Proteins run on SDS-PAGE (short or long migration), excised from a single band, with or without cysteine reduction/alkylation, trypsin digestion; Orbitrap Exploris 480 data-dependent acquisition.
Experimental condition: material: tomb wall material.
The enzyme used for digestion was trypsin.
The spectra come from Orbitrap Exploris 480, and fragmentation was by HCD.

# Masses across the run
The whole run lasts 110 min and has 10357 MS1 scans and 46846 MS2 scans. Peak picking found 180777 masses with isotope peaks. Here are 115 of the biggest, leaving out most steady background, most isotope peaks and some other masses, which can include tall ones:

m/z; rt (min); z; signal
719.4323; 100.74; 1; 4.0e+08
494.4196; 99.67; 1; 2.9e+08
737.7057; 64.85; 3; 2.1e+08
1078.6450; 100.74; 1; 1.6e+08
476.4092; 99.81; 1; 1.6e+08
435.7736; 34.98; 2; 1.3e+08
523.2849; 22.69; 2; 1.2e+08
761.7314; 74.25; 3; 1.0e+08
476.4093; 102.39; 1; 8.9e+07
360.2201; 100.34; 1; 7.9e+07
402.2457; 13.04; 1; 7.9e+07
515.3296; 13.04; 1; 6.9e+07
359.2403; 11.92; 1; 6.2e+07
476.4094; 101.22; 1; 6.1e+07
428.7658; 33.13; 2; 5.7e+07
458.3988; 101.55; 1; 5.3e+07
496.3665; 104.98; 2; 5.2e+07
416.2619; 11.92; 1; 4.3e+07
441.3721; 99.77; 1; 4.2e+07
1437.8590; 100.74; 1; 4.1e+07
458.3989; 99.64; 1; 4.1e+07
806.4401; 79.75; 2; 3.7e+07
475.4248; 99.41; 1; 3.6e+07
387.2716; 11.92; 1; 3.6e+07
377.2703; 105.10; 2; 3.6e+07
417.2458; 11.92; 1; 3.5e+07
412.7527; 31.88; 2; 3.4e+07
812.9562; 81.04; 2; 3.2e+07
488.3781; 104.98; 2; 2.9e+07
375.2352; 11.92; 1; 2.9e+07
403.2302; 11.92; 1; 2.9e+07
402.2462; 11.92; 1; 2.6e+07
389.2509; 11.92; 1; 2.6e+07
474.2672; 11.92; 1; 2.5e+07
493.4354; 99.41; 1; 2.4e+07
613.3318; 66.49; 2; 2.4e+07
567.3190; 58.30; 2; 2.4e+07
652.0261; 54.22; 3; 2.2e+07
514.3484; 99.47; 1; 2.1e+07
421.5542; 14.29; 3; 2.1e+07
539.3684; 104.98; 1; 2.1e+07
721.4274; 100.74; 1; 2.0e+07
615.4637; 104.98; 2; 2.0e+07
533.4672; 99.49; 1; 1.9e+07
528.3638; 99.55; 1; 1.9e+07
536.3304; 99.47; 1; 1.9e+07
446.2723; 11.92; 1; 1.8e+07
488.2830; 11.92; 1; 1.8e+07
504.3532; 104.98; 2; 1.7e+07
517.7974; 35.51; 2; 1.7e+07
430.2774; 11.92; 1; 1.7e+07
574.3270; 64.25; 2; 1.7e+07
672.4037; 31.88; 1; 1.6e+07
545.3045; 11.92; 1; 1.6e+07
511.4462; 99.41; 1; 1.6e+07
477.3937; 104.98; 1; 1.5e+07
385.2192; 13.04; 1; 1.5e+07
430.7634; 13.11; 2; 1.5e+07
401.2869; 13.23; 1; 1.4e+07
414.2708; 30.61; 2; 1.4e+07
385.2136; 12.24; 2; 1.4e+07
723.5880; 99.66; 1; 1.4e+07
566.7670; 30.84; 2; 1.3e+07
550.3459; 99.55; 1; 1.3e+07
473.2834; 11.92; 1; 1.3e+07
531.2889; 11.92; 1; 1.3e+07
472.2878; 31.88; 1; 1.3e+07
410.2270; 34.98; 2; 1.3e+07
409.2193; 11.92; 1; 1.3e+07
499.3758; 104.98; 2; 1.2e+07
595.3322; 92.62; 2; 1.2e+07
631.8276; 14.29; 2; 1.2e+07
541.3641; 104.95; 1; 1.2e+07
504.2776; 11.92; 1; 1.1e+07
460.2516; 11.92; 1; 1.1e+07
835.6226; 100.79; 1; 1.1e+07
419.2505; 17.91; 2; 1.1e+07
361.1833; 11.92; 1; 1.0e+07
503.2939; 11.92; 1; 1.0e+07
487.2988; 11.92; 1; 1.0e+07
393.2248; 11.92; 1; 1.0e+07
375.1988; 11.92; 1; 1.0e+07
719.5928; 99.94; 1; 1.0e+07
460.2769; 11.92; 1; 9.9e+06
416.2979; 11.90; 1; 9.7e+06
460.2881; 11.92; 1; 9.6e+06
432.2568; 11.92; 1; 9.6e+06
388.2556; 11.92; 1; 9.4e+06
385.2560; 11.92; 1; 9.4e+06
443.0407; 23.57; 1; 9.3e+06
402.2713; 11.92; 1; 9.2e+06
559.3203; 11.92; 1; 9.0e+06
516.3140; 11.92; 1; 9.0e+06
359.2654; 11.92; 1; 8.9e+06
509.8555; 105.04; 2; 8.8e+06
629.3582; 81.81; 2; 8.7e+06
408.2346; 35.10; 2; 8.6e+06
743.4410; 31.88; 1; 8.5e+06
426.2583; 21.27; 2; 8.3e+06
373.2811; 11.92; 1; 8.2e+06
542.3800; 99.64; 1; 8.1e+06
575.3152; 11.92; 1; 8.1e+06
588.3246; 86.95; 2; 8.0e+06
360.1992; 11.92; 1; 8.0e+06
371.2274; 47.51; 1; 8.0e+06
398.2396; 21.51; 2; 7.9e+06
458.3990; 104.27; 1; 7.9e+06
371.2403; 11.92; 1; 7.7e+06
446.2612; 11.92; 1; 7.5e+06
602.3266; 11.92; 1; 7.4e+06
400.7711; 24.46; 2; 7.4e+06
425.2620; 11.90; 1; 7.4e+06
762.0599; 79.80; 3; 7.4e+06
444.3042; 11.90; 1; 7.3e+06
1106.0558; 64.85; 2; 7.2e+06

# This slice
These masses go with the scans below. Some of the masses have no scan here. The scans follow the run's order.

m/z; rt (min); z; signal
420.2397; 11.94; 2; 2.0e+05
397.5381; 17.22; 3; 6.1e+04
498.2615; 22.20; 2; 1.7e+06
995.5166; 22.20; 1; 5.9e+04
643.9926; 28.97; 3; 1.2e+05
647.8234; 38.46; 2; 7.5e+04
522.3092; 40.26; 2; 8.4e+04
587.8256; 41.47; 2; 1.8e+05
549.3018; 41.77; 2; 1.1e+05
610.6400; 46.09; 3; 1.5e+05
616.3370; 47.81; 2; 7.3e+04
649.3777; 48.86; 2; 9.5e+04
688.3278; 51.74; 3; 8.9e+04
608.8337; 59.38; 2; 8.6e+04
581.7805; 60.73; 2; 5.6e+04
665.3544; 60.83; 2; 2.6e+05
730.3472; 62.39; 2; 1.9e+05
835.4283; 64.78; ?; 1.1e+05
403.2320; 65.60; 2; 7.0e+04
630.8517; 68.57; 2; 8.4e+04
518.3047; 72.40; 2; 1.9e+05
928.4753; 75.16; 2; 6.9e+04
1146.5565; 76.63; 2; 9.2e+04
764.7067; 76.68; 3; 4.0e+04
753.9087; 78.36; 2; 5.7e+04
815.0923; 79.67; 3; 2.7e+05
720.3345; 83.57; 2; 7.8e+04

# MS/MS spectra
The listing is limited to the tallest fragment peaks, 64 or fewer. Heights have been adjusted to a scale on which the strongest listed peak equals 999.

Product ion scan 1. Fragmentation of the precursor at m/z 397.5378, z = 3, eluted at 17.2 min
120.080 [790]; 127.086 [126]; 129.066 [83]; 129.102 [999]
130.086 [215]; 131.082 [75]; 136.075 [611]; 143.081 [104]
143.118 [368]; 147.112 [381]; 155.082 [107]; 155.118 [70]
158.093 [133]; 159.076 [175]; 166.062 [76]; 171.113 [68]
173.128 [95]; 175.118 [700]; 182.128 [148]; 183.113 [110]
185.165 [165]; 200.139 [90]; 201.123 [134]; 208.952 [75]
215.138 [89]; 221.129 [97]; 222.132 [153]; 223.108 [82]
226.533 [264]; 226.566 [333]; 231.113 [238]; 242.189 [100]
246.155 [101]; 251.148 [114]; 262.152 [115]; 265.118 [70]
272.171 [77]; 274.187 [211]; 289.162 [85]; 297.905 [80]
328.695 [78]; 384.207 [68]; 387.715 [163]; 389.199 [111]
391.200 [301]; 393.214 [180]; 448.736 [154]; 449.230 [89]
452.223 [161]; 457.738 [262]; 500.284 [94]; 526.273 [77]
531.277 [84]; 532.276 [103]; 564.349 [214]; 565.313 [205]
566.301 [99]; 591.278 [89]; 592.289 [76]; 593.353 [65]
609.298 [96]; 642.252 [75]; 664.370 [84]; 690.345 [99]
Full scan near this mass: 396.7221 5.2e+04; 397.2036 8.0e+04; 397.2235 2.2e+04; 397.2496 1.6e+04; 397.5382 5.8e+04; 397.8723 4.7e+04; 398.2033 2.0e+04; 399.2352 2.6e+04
Peak identities: {"175.118": "y1 +R", "274.187": "y2 +V", "500.284": "y4 +PE", "328.695": "y5^2 +R", "393.214": "y6^2 +E", "457.738": "y7^2 +E", "531.277": "y8^2 +F", "158.093": "y1-NH3", "384.207": "y6-H2O^2", "448.736": "y7-H2O^2", "391.200": "precursor-H2O^3", "120.080": "imm F"}
Putative peptide: QFEERPEVR via the M+1 peak
ID confidence: very high

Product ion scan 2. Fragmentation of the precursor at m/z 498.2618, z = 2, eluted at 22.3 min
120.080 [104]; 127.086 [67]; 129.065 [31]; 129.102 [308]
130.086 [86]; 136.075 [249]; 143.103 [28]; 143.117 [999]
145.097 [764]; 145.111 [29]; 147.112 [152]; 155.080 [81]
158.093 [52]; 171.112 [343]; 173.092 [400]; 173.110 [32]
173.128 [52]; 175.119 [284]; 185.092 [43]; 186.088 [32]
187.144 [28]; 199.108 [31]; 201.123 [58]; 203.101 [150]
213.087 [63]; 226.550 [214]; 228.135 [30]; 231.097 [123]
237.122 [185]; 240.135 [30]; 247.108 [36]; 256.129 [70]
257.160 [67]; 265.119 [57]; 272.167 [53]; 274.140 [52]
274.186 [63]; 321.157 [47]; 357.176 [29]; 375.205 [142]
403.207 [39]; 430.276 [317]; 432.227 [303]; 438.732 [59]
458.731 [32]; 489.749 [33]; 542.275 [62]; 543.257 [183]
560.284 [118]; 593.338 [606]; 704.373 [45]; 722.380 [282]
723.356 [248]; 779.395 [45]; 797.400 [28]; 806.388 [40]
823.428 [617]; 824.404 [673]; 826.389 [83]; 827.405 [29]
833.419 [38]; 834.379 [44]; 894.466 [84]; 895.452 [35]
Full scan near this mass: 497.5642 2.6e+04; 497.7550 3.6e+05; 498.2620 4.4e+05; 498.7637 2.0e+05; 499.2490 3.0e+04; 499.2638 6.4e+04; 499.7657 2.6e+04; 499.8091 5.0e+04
Peak identities: {"147.112": "y1 +K", "375.205": "y3 +PM", "432.227": "y4 +G", "560.284": "y5 +Q", "171.112": "b2 +AV", "129.102": "y1-H2O", "130.086": "y1-NH3", "543.257": "y5-NH3", "806.388": "y7-H2O", "143.117": "a2", "136.075": "imm Y"}
Putative peptide: AVTYQGPMK via the M+1 peak
ID confidence: high

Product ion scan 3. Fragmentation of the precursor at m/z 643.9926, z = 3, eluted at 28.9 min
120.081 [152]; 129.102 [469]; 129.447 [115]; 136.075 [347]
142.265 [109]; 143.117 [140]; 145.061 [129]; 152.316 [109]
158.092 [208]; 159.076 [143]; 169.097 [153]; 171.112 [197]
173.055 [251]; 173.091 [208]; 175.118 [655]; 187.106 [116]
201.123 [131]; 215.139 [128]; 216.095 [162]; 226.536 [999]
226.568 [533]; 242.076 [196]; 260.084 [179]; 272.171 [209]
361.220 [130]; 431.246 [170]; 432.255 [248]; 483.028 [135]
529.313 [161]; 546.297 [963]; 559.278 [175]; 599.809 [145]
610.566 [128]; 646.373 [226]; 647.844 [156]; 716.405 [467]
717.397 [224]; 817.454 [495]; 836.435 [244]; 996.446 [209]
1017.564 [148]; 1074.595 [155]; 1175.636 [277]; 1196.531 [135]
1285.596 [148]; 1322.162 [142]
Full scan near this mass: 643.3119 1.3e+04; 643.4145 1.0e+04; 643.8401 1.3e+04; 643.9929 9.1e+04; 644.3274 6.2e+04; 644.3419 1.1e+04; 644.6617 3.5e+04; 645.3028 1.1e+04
Peak identities: {"175.118": "y1 +R", "361.220": "y3 +SV", "432.255": "y4 +A", "546.297": "y5 +N", "716.405": "y7 +AV", "817.454": "y8 +T", "1017.564": "y10 +TV", "1074.595": "y11 +G", "1175.636": "y12 +T", "173.055": "b2 +DG", "260.084": "b3 +S", "1285.596": "b14", "158.092": "y1-NH3", "647.844": "y13-H2O^2", "242.076": "b3-H2O", "996.446": "b11-H2O", "145.061": "a2", "143.117": "internal AV-CO", "159.076": "internal TG", "169.097": "internal SV-H2O", "171.112": "internal AV", "173.091": "internal TA", "187.106": "internal SV", "201.123": "internal TV"}
Putative peptide: DGSTTGVHTGTVTAVNASVR
ID confidence: very high

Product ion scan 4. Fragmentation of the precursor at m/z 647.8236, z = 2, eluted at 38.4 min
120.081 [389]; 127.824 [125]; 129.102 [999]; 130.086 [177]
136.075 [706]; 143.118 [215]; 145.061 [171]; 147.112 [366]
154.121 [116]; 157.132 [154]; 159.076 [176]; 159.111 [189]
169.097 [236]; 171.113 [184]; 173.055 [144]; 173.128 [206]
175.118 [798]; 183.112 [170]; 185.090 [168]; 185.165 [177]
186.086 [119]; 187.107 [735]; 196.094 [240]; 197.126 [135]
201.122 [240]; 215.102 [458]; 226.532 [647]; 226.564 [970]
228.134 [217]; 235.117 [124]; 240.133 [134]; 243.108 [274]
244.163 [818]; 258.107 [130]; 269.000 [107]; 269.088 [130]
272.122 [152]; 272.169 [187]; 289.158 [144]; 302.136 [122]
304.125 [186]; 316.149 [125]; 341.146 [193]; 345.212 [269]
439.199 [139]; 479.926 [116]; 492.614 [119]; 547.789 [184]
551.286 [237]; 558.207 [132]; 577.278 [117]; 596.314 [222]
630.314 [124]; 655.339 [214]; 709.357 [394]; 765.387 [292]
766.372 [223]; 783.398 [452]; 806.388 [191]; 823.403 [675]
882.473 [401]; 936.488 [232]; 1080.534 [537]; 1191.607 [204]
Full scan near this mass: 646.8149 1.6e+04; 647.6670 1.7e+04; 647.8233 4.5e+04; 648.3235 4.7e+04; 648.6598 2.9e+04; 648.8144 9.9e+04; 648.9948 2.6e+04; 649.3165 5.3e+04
Peak identities: {"175.118": "y1 +R", "289.158": "y2 +N", "551.286": "y4 +YV", "709.357": "y6 +GT", "823.403": "y7 +N", "936.488": "y8 +L", "1080.534": "y10 +GS", "215.102": "b2 +DV", "272.122": "b3 +G", "341.146": "b4-H2O", "187.107": "a2", "136.075": "imm Y"}
Putative peptide: DVGSLNGTYVNR
ID confidence: very high

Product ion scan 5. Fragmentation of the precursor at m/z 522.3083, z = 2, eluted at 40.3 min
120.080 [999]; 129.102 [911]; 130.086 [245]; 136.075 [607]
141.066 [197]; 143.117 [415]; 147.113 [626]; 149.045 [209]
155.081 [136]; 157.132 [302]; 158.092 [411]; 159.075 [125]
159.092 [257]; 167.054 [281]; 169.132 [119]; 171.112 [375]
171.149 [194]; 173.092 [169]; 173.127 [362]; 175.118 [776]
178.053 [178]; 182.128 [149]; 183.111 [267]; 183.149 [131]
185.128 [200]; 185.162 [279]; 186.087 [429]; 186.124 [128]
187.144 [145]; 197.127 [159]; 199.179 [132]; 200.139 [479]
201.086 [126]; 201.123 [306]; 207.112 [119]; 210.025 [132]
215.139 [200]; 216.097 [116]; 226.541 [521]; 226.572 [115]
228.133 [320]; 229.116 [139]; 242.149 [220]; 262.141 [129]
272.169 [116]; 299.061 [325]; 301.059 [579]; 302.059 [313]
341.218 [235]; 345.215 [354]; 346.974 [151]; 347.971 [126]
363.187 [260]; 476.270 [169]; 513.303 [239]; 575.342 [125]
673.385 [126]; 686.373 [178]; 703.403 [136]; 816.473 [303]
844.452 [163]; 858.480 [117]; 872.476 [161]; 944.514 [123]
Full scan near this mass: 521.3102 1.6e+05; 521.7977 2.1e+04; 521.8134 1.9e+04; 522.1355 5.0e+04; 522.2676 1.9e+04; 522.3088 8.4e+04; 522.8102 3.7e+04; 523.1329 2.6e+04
Peak identities: {"147.113": "y1 +K", "262.141": "y2 +D", "363.187": "y3 +T", "476.270": "y4 +I", "575.342": "y5 +V", "703.403": "y6 +Q", "816.473": "y7 +L", "228.133": "b2 +QV", "341.218": "b3 +L", "129.102": "y1-H2O", "130.086": "y1-NH3", "686.373": "y6-NH3", "200.139": "a2", "513.303": "precursor-H2O^2"}
Putative peptide: QVLQVITDK
ID confidence: high

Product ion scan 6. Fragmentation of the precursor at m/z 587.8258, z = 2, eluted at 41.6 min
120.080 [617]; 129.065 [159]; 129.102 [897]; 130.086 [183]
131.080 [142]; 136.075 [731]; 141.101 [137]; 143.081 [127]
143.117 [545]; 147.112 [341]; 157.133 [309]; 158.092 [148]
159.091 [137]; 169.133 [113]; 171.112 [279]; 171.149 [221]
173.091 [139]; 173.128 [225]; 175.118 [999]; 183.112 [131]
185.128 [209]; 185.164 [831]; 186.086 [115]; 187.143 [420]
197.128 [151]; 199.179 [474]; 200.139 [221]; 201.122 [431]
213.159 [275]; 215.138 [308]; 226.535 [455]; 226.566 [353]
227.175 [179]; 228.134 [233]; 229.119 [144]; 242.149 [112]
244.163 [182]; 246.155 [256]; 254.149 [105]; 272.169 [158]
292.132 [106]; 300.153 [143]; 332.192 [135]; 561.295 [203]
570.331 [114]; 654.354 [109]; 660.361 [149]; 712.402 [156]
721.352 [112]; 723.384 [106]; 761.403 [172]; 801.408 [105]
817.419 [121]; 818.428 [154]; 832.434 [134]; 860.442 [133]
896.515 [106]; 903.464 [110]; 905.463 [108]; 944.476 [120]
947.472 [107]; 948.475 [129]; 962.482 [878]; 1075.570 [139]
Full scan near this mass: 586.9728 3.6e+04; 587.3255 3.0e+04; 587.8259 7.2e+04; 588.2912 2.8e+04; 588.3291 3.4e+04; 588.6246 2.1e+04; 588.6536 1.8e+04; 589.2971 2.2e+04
Peak identities: {"175.118": "y1 +R", "246.155": "y2 +A", "561.295": "y5 +LDS", "660.361": "y6 +V", "761.403": "y7 +T", "818.428": "y8 +G", "905.463": "y9 +S", "962.482": "y10 +G", "1075.570": "y11 +L", "213.159": "b2 +VL", "158.092": "y1-NH3", "801.408": "y8-NH3", "944.476": "y10-H2O", "185.164": "a2"}
Putative peptide: VLGSGTVLDSAR
ID confidence: very high

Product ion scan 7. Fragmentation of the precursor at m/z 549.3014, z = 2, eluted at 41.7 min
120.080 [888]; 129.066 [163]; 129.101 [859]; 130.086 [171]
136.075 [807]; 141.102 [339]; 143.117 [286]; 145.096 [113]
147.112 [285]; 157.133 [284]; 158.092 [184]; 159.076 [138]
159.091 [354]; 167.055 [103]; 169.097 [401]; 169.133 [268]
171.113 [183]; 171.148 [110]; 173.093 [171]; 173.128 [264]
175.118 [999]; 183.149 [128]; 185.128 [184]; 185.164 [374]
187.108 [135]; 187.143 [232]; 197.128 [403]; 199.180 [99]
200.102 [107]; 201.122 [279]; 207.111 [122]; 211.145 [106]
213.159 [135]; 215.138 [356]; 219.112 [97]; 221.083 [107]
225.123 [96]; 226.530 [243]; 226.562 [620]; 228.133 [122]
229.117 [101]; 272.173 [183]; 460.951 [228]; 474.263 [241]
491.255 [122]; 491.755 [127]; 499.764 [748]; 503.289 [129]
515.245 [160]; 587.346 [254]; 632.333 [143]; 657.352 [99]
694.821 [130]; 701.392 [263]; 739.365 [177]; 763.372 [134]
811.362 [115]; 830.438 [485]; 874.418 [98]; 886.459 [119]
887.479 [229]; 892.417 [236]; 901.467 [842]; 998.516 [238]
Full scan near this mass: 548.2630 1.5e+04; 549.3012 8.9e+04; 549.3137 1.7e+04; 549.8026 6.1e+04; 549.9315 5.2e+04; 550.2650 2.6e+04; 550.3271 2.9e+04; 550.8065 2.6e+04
Peak identities: {"175.118": "y1 +R", "474.263": "y4 +LGE", "587.346": "y5 +L", "701.392": "y6 +N", "830.438": "y7 +E", "901.467": "y8 +A", "998.516": "y9 +P", "499.764": "y9^2", "197.128": "b2 +VP", "158.092": "y1-NH3", "491.255": "y9-NH3^2", "169.133": "a2", "491.755": "y9-NH3^2 iso1"}
Putative peptide: VPAENLLGER
ID confidence: very high

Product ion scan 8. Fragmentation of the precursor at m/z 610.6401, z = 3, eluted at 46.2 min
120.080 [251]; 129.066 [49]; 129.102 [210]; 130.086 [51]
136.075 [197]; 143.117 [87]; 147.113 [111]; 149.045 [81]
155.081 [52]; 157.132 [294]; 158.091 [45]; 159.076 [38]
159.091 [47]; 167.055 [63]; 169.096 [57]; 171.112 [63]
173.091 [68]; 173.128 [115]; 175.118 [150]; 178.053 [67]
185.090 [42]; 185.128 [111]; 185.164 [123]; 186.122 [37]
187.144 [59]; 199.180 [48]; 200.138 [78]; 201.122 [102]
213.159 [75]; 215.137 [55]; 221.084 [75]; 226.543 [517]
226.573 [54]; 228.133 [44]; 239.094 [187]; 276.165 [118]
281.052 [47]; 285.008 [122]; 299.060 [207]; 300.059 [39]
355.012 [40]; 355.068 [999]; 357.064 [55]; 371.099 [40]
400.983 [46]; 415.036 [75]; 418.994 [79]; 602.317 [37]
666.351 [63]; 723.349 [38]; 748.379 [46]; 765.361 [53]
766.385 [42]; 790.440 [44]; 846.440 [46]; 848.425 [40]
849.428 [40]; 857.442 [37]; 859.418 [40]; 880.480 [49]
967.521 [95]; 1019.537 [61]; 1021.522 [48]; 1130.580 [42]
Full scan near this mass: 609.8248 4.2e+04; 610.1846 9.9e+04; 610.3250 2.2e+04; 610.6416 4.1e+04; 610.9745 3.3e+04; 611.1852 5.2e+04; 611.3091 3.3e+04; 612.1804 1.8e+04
Peak identities: {"175.118": "y1 +R", "276.165": "y2 +T", "666.351": "y5 +FKD", "880.480": "y7 +TI", "967.521": "y8 +S", "1130.580": "y9 +Y", "201.122": "b2 +SI", "158.091": "y1-NH3", "173.128": "a2", "120.080": "imm F", "136.075": "imm Y"}
Putative peptide: SINAGEQYSTIFKDTR
ID confidence: high

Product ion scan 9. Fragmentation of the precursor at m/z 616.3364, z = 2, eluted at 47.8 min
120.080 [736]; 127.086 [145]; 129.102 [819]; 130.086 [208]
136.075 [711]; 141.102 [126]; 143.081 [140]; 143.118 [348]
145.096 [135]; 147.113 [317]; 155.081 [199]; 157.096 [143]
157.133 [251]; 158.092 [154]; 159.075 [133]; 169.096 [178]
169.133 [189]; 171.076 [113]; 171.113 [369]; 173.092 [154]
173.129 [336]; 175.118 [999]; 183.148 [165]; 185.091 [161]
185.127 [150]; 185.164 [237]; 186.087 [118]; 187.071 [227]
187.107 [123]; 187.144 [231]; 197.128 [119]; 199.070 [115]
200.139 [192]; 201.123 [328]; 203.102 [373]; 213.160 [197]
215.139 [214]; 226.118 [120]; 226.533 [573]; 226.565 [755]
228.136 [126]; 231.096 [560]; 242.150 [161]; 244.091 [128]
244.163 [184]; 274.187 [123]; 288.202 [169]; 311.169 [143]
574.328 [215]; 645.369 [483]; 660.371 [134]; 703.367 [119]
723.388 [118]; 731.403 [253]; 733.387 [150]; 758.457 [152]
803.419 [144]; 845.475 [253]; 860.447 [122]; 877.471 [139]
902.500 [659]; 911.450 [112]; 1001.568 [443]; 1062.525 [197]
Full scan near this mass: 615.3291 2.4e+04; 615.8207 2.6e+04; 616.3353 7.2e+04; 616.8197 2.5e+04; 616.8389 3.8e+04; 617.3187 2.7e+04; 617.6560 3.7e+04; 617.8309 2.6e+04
Peak identities: {"175.118": "y1 +R", "574.328": "y6", "645.369": "y7 +A", "758.457": "y8 +L", "845.475": "y9 +S", "902.500": "y10 +G", "1001.568": "y11 +V", "231.096": "b2 +TE", "158.092": "y1-NH3", "203.102": "a2", "242.150": "internal GLA"}
Putative peptide: TEVGSLATGLAGR
ID confidence: very high

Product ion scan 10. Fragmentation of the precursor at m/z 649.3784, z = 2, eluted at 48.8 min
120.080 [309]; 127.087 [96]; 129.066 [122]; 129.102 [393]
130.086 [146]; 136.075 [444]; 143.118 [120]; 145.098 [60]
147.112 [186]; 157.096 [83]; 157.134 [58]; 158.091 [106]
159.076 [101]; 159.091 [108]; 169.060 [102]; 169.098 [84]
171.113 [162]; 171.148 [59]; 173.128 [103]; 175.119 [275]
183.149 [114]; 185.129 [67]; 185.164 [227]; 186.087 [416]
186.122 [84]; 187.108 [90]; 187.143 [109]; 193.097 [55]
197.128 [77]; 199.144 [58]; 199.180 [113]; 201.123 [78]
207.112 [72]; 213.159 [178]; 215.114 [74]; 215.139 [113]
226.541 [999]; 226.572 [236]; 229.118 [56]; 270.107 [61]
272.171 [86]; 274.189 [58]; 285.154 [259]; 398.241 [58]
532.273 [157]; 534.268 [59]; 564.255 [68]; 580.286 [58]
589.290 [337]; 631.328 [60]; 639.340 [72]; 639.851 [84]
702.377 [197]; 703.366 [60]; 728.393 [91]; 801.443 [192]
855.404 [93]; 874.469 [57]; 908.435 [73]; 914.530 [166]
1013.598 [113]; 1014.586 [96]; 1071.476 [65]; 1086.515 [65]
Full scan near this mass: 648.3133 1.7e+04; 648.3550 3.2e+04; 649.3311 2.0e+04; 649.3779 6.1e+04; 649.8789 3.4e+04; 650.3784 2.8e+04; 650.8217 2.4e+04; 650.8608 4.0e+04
Peak identities: {"147.112": "y1 +K", "532.273": "y6", "589.290": "y7 +G", "702.377": "y8 +L", "801.443": "y9 +V", "914.530": "y10 +I", "1013.598": "y11 +V", "186.087": "b2 +GQ", "285.154": "b3 +V", "129.102": "y1-H2O", "130.086": "y1-NH3", "186.122": "y2-H2O", "187.108": "y2-NH3", "169.060": "b2-NH3", "158.091": "a2"}
Putative peptide: GQVVIVLGPSGSGK
ID confidence: low
Close rivals: GQVVIVIGPSGSGK (low)
These differ only by I and L, which have the same mass.

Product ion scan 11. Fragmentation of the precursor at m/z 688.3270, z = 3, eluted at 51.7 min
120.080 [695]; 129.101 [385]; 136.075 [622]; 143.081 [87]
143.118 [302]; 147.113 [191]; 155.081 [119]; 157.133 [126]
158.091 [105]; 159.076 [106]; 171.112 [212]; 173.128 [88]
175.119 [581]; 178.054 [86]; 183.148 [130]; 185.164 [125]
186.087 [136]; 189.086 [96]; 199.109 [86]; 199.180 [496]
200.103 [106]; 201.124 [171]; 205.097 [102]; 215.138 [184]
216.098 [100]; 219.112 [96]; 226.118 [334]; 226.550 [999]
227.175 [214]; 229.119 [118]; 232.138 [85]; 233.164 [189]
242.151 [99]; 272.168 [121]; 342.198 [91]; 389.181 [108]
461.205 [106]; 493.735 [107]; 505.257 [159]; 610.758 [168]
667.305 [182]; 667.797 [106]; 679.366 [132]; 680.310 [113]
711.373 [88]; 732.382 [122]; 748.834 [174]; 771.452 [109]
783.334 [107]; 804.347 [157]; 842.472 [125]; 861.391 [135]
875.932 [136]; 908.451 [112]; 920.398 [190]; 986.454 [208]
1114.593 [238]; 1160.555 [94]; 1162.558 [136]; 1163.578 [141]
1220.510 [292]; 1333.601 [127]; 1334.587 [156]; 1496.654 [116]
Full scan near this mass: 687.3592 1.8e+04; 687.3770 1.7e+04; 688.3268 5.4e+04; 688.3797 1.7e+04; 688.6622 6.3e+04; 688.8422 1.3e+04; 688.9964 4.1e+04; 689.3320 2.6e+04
Peak identities: {"175.119": "y1 +R", "505.257": "y4 +C(cam)AV", "783.334": "y6 +YD", "920.398": "y7 +H", "1220.510": "y10 +GQD", "610.758": "y10^2", "1333.601": "y11 +I", "667.305": "y11^2", "1496.654": "y12 +Y", "748.834": "y12^2", "861.391": "y14^2 +PQ", "227.175": "b2 +IL", "342.198": "b3 +D", "158.091": "y1-NH3", "804.347": "y13-NH3^2", "199.180": "a2", "389.181": "internal PQY", "136.075": "imm Y"}
Putative peptide: ILDPQYIGQDHYDC(cam)AVR
ID confidence: very high

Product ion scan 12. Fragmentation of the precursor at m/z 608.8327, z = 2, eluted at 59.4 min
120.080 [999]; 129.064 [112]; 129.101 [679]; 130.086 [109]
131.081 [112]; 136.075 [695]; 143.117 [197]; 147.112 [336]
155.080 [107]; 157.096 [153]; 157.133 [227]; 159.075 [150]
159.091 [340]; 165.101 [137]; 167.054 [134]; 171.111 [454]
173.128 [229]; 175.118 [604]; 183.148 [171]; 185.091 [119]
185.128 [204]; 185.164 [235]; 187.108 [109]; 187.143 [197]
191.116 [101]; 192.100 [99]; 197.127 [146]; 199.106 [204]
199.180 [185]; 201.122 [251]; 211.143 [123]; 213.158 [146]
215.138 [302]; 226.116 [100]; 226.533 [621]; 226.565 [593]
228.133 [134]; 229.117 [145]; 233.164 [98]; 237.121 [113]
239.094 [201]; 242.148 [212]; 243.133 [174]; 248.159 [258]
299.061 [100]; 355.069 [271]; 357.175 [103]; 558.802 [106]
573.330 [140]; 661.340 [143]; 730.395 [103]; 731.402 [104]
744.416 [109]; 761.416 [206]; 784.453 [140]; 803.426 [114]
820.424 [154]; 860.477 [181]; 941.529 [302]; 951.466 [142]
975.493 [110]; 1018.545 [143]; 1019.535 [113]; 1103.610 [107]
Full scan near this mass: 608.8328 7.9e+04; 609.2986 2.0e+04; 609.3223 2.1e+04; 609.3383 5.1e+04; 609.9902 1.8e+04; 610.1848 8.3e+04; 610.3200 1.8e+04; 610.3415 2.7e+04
Peak identities: {"147.112": "y1 +K", "248.159": "y2 +T", "761.416": "y6", "860.477": "y7 +V", "1018.545": "y9 +SA", "199.106": "b2 +TP", "357.175": "b4 +SA", "129.101": "y1-H2O", "130.086": "y1-NH3", "171.111": "a2", "159.091": "imm W"}
Putative peptide: TPSAVWIVDTK
ID confidence: very high

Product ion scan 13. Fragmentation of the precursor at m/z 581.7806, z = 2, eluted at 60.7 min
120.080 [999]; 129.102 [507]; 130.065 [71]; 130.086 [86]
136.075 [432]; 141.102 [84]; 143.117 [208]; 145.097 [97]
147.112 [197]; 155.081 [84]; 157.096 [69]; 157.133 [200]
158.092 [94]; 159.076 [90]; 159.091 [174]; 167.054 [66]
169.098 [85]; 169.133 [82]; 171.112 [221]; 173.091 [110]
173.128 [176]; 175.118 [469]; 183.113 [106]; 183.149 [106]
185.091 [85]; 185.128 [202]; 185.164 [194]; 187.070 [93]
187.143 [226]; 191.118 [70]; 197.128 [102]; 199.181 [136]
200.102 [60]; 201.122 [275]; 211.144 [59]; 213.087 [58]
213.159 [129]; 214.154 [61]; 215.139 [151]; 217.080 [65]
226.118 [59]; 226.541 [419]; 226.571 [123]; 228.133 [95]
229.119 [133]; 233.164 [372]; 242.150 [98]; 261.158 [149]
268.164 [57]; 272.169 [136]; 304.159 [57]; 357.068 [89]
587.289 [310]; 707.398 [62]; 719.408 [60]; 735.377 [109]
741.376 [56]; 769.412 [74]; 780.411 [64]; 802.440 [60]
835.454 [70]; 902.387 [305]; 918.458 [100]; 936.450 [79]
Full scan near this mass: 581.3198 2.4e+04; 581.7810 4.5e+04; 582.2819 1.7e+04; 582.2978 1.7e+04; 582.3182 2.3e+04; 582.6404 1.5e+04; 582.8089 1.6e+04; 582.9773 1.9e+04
Peak identities: {"175.118": "y1 +R", "304.159": "y2 +E", "587.289": "y4 +PW", "902.387": "y7 +AED", "261.158": "b2 +FL", "158.092": "y1-NH3", "233.164": "a2", "120.080": "imm F", "159.091": "imm W"}
Putative peptide: FLAEDPWER
ID confidence: low

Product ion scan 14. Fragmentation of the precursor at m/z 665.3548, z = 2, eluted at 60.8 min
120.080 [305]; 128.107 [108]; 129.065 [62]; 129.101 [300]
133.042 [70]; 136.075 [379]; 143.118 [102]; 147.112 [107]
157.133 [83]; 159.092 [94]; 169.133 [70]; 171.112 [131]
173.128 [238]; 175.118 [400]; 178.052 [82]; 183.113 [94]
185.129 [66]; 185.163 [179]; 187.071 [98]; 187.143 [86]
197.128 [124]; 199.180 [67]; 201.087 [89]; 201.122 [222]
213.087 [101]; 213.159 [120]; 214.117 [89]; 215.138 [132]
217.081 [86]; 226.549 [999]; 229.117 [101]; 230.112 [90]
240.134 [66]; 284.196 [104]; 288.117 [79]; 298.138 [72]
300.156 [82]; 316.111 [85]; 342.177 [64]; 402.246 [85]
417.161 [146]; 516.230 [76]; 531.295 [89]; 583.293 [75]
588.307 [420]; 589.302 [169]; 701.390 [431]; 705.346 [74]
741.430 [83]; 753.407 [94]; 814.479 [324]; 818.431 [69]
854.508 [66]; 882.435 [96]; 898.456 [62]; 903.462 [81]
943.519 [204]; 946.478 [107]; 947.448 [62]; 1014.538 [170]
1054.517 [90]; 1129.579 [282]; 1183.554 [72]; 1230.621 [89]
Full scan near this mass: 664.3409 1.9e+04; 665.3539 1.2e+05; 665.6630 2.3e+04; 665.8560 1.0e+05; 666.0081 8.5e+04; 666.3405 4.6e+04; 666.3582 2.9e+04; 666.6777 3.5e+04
Peak identities: {"175.118": "y1 +R", "402.246": "y3 +LN", "531.295": "y4 +E", "588.307": "y5 +G", "701.390": "y6 +I", "814.479": "y7 +I", "943.519": "y8 +E", "1014.538": "y9 +A", "1129.579": "y10 +D", "1230.621": "y11 +T", "201.122": "b2 +VT", "516.230": "b5 +DAE", "183.113": "b2-H2O", "298.138": "b3-H2O", "173.128": "a2", "284.196": "internal IIG", "288.117": "internal TDA", "300.156": "internal IGE", "316.111": "internal DAE", "417.161": "internal TDAE"}
Putative peptide: VTDAEIIGELNR
ID confidence: very high

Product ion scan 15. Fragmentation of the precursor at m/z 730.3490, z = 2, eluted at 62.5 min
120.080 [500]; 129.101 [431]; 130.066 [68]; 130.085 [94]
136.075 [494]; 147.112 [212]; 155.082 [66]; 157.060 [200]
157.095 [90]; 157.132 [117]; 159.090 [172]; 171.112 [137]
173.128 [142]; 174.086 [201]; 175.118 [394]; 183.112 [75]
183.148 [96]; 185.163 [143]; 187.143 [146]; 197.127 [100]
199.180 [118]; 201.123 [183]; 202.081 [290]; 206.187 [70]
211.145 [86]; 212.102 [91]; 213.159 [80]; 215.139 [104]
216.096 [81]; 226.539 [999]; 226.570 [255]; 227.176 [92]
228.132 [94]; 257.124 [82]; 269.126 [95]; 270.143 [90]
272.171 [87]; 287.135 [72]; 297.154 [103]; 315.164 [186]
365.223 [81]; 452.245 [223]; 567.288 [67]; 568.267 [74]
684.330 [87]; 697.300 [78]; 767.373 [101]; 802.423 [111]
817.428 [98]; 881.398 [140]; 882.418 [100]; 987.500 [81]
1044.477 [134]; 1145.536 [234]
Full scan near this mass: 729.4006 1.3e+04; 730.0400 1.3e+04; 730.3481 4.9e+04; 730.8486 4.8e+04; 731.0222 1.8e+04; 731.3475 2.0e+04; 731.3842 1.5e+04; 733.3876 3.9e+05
Peak identities: {"147.112": "y1 +K", "365.223": "y3 +FA", "452.245": "y4 +S", "767.373": "y6 +EW", "881.398": "y7 +N", "1044.477": "y8 +Y", "1145.536": "y9 +T", "202.081": "b2 +NS", "315.164": "b3 +I", "129.101": "y1-H2O", "130.085": "y1-NH3", "201.123": "y2-NH3", "297.154": "b3-H2O", "174.086": "a2", "120.080": "imm F", "136.075": "imm Y", "159.090": "imm W"}
Putative peptide: NSITYNEWSFAK
ID confidence: very high

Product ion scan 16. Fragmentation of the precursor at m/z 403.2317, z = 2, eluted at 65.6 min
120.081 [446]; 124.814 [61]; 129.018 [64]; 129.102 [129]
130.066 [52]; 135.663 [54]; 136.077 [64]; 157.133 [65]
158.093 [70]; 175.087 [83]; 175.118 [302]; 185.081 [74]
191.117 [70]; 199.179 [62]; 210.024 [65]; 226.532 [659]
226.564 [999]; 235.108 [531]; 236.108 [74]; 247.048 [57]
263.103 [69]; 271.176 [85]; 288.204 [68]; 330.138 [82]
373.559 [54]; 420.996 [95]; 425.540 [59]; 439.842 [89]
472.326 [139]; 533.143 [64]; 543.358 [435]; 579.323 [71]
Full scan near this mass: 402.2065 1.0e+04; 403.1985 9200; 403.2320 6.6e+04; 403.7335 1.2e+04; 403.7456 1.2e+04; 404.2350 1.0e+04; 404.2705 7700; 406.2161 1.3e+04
Peak identities: no assignments
Putative peptide: unknown

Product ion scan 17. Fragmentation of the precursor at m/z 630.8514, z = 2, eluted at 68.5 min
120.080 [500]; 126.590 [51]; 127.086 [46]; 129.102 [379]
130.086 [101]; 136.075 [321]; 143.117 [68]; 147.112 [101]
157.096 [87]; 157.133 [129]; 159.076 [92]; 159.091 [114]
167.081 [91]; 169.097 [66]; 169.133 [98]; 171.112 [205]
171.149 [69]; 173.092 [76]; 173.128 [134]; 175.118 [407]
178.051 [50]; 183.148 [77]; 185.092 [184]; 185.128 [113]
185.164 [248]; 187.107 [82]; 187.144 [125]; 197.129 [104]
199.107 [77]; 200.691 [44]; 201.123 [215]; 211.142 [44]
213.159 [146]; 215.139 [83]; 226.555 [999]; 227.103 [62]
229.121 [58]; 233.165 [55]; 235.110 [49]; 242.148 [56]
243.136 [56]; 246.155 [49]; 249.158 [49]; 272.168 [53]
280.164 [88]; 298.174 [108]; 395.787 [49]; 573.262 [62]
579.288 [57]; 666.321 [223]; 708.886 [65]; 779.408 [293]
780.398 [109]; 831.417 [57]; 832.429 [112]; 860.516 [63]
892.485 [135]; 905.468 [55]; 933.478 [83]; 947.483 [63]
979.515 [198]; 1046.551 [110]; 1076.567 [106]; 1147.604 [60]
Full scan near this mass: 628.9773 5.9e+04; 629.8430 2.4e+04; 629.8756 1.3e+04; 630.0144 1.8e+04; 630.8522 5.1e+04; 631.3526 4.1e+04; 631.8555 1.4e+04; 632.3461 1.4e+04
Peak identities: {"175.118": "y1 +R", "246.155": "y2 +A", "579.288": "y5 +ADF", "666.321": "y6 +S", "779.408": "y7 +L", "892.485": "y8 +L", "979.515": "y9 +S", "1076.567": "y10 +P", "1147.604": "y11 +A", "185.128": "b2 +IA", "157.133": "a2", "280.164": "internal PSL-H2O", "298.174": "internal PSL", "120.080": "imm F"}
Putative peptide: IAPSLLSADFAR
ID confidence: very high

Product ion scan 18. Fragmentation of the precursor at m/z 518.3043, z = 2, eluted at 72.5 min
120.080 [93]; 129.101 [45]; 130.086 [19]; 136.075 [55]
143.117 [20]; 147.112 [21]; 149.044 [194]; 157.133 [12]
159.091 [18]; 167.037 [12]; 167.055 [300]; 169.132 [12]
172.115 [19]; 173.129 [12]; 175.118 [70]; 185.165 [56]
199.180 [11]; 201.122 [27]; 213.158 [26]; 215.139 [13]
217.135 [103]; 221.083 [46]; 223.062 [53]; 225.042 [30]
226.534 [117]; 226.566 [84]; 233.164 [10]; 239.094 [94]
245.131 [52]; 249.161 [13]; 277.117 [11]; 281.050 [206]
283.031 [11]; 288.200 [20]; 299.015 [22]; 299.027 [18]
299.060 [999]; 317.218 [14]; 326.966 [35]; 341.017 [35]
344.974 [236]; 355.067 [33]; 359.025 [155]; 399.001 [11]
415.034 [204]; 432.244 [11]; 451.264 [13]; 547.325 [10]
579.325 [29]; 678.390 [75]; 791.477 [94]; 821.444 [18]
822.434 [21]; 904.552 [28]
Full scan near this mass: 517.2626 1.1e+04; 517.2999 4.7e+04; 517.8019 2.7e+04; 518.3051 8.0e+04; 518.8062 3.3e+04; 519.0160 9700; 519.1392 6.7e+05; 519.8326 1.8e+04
Peak identities: {"175.118": "y1 +R", "288.200": "y2 +L", "451.264": "y3 +Y", "579.325": "y5 +AG", "678.390": "y6 +V", "791.477": "y7 +I", "904.552": "y8 +L", "245.131": "b2 +ML", "217.135": "a2", "136.075": "imm Y"}
Putative peptide: MLIVAGYLR
ID confidence: high

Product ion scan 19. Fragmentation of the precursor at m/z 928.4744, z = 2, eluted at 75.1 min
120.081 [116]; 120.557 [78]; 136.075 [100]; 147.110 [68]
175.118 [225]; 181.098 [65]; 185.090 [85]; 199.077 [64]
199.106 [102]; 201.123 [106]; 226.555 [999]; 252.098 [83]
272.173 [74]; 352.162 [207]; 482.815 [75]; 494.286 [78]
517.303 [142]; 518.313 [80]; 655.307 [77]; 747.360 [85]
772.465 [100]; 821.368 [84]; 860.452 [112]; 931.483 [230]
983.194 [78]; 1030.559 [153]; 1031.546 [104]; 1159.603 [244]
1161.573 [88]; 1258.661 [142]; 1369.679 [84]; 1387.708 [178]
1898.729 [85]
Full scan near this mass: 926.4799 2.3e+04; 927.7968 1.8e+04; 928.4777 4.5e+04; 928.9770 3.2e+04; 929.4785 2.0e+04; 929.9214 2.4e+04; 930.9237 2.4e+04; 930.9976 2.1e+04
Peak identities: {"175.118": "y1 +R", "517.303": "y5", "747.360": "y7 +DD", "860.452": "y8 +L", "931.483": "y9 +A", "1030.559": "y10 +V", "1159.603": "y11 +E", "1258.661": "y12 +V", "1387.708": "y13 +E", "1369.679": "y13-H2O", "252.098": "b3-NH3", "352.162": "b4-H2O", "181.098": "internal PT-H2O", "199.106": "internal PT", "201.123": "internal TV"}
Putative peptide: GNPTVEVEVALDDGTIAR
ID confidence: very high

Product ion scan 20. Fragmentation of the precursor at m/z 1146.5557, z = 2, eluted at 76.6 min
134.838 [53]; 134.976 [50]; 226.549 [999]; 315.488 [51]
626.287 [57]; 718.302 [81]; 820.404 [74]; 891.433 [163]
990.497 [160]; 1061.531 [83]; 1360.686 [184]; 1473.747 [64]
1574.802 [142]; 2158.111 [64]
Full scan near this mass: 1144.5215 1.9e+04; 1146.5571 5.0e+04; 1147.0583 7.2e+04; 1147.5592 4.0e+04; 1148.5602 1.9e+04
Peak identities: {"820.404": "y7", "891.433": "y8 +A", "990.497": "y9 +V", "1061.531": "y10 +A", "1360.686": "y13 +ADL", "1473.747": "y14 +I", "1574.802": "y15 +T", "718.302": "b7"}
Putative peptide: SGETEDVTIADLAVATNC(cam)GQIK
ID confidence: high

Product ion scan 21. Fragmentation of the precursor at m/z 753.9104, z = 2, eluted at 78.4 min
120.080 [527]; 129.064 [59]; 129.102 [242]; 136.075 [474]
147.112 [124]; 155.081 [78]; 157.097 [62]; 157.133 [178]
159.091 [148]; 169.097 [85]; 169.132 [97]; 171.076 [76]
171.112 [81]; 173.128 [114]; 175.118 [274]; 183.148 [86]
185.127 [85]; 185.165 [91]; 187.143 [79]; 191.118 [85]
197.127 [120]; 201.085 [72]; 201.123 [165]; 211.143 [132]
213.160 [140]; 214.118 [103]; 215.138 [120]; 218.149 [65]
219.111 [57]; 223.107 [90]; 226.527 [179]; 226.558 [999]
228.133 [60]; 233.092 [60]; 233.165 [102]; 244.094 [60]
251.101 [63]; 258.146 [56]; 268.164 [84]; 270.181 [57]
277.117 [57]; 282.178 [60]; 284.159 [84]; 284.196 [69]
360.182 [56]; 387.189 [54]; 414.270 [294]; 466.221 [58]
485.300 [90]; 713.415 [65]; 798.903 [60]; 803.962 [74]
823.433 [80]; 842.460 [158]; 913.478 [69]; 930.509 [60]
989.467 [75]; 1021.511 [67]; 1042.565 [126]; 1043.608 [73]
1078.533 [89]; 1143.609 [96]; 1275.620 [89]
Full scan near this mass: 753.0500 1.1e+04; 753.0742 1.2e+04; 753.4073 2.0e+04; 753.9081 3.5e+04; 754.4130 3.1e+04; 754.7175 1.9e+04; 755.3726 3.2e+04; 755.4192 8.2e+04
Peak identities: {"147.112": "y1 +K", "218.149": "y2 +A", "414.270": "y4 +PV", "485.300": "y5 +A", "713.415": "y7 +DL", "842.460": "y8 +E", "1042.565": "y10 +SI", "1143.609": "y11 +T", "251.101": "b2 +YS", "129.102": "y1-H2O", "201.123": "y2-NH3", "233.092": "b2-H2O", "223.107": "a2", "268.164": "internal APV", "282.178": "internal LAP", "136.075": "imm Y"}
Putative peptide: YSLTSIEDLAPVAK
ID confidence: very high

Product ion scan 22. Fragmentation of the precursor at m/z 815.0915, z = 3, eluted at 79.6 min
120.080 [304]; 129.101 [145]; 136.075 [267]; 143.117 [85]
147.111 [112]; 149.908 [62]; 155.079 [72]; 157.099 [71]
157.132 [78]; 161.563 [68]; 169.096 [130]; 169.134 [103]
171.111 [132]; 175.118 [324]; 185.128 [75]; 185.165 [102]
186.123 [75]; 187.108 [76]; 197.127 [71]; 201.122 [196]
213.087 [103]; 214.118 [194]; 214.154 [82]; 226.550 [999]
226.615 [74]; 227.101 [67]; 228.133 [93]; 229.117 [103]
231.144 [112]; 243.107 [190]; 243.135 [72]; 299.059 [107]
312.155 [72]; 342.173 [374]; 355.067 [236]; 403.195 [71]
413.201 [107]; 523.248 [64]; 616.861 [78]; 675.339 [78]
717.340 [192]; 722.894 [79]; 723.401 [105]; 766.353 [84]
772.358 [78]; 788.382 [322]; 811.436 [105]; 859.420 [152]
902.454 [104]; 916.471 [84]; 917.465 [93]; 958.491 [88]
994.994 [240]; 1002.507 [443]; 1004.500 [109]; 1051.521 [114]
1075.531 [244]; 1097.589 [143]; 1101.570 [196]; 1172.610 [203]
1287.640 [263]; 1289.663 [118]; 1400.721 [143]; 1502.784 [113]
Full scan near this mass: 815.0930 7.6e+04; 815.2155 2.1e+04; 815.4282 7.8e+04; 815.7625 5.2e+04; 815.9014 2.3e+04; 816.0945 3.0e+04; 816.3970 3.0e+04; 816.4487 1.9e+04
Peak identities: {"175.118": "y1 +R", "717.340": "y6", "788.382": "y7 +A", "1002.507": "y9 +TL", "1101.570": "y10 +V", "1172.610": "y11 +A", "1287.640": "y12 +D", "1400.721": "y13 +L", "859.420": "y16^2 +SET", "994.994": "y19^2 +GTL", "214.118": "b2 +VN", "342.173": "b3 +Q", "186.123": "a2", "243.107": "internal NAG", "136.075": "imm Y"}
Putative peptide: VNQIGTLSETLDAVTLAHNAGYR
ID confidence: very high

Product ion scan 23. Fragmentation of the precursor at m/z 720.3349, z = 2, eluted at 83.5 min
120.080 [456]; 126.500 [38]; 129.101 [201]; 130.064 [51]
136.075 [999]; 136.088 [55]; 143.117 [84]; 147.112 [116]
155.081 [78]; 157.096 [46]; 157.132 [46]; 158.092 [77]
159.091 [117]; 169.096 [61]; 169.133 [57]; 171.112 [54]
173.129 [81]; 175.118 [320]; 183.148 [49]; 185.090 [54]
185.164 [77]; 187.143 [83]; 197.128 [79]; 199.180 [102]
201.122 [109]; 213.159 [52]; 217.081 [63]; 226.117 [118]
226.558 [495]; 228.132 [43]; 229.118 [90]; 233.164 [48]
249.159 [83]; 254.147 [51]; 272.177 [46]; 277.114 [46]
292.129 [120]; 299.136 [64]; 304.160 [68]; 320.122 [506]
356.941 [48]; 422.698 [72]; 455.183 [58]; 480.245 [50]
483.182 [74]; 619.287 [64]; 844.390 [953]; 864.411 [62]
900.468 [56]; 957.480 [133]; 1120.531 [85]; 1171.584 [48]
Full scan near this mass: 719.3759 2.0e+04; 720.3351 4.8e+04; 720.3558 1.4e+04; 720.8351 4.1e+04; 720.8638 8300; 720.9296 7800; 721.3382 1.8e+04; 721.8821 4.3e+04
Peak identities: {"175.118": "y1 +R", "304.160": "y2 +E", "619.287": "y4 +WE", "844.390": "y6 +PQ", "422.698": "y6^2", "957.480": "y7 +I", "1120.531": "y8 +Y", "320.122": "b2 +(ac)-NY", "483.182": "b3 +Y", "158.092": "y1-NH3", "292.129": "a2", "226.117": "internal PQ", "136.075": "imm Y", "159.091": "imm W"}
Putative peptide: (ac)-NYYIPQWEER
ID confidence: very high

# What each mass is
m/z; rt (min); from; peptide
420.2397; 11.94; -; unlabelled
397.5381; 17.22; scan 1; QFEERPEVR via the M+1 peak
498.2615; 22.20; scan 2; AVTYQGPMK via the M+1 peak
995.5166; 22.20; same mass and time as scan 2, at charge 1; AVTYQGPMK via the M+1 peak
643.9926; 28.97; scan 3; DGSTTGVHTGTVTAVNASVR
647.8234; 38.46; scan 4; DVGSLNGTYVNR
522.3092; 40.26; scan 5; QVLQVITDK
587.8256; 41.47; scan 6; VLGSGTVLDSAR
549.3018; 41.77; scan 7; VPAENLLGER
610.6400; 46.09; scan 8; SINAGEQYSTIFKDTR
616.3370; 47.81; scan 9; TEVGSLATGLAGR
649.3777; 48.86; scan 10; GQVVIVLGPSGSGK (I or L uncertain)
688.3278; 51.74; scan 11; ILDPQYIGQDHYDC(cam)AVR
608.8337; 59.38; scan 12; TPSAVWIVDTK
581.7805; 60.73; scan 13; FLAEDPWER (only a guess)
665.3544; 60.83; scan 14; VTDAEIIGELNR
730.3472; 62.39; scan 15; NSITYNEWSFAK
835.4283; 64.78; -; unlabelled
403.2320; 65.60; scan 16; unlabelled
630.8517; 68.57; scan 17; IAPSLLSADFAR
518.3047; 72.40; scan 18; MLIVAGYLR
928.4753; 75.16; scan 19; GNPTVEVEVALDDGTIAR
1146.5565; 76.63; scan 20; SGETEDVTIADLAVATNC(cam)GQIK
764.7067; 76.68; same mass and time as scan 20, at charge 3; SGETEDVTIADLAVATNC(cam)GQIK
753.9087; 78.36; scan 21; YSLTSIEDLAPVAK
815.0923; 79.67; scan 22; VNQIGTLSETLDAVTLAHNAGYR
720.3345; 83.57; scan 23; (ac)-NYYIPQWEER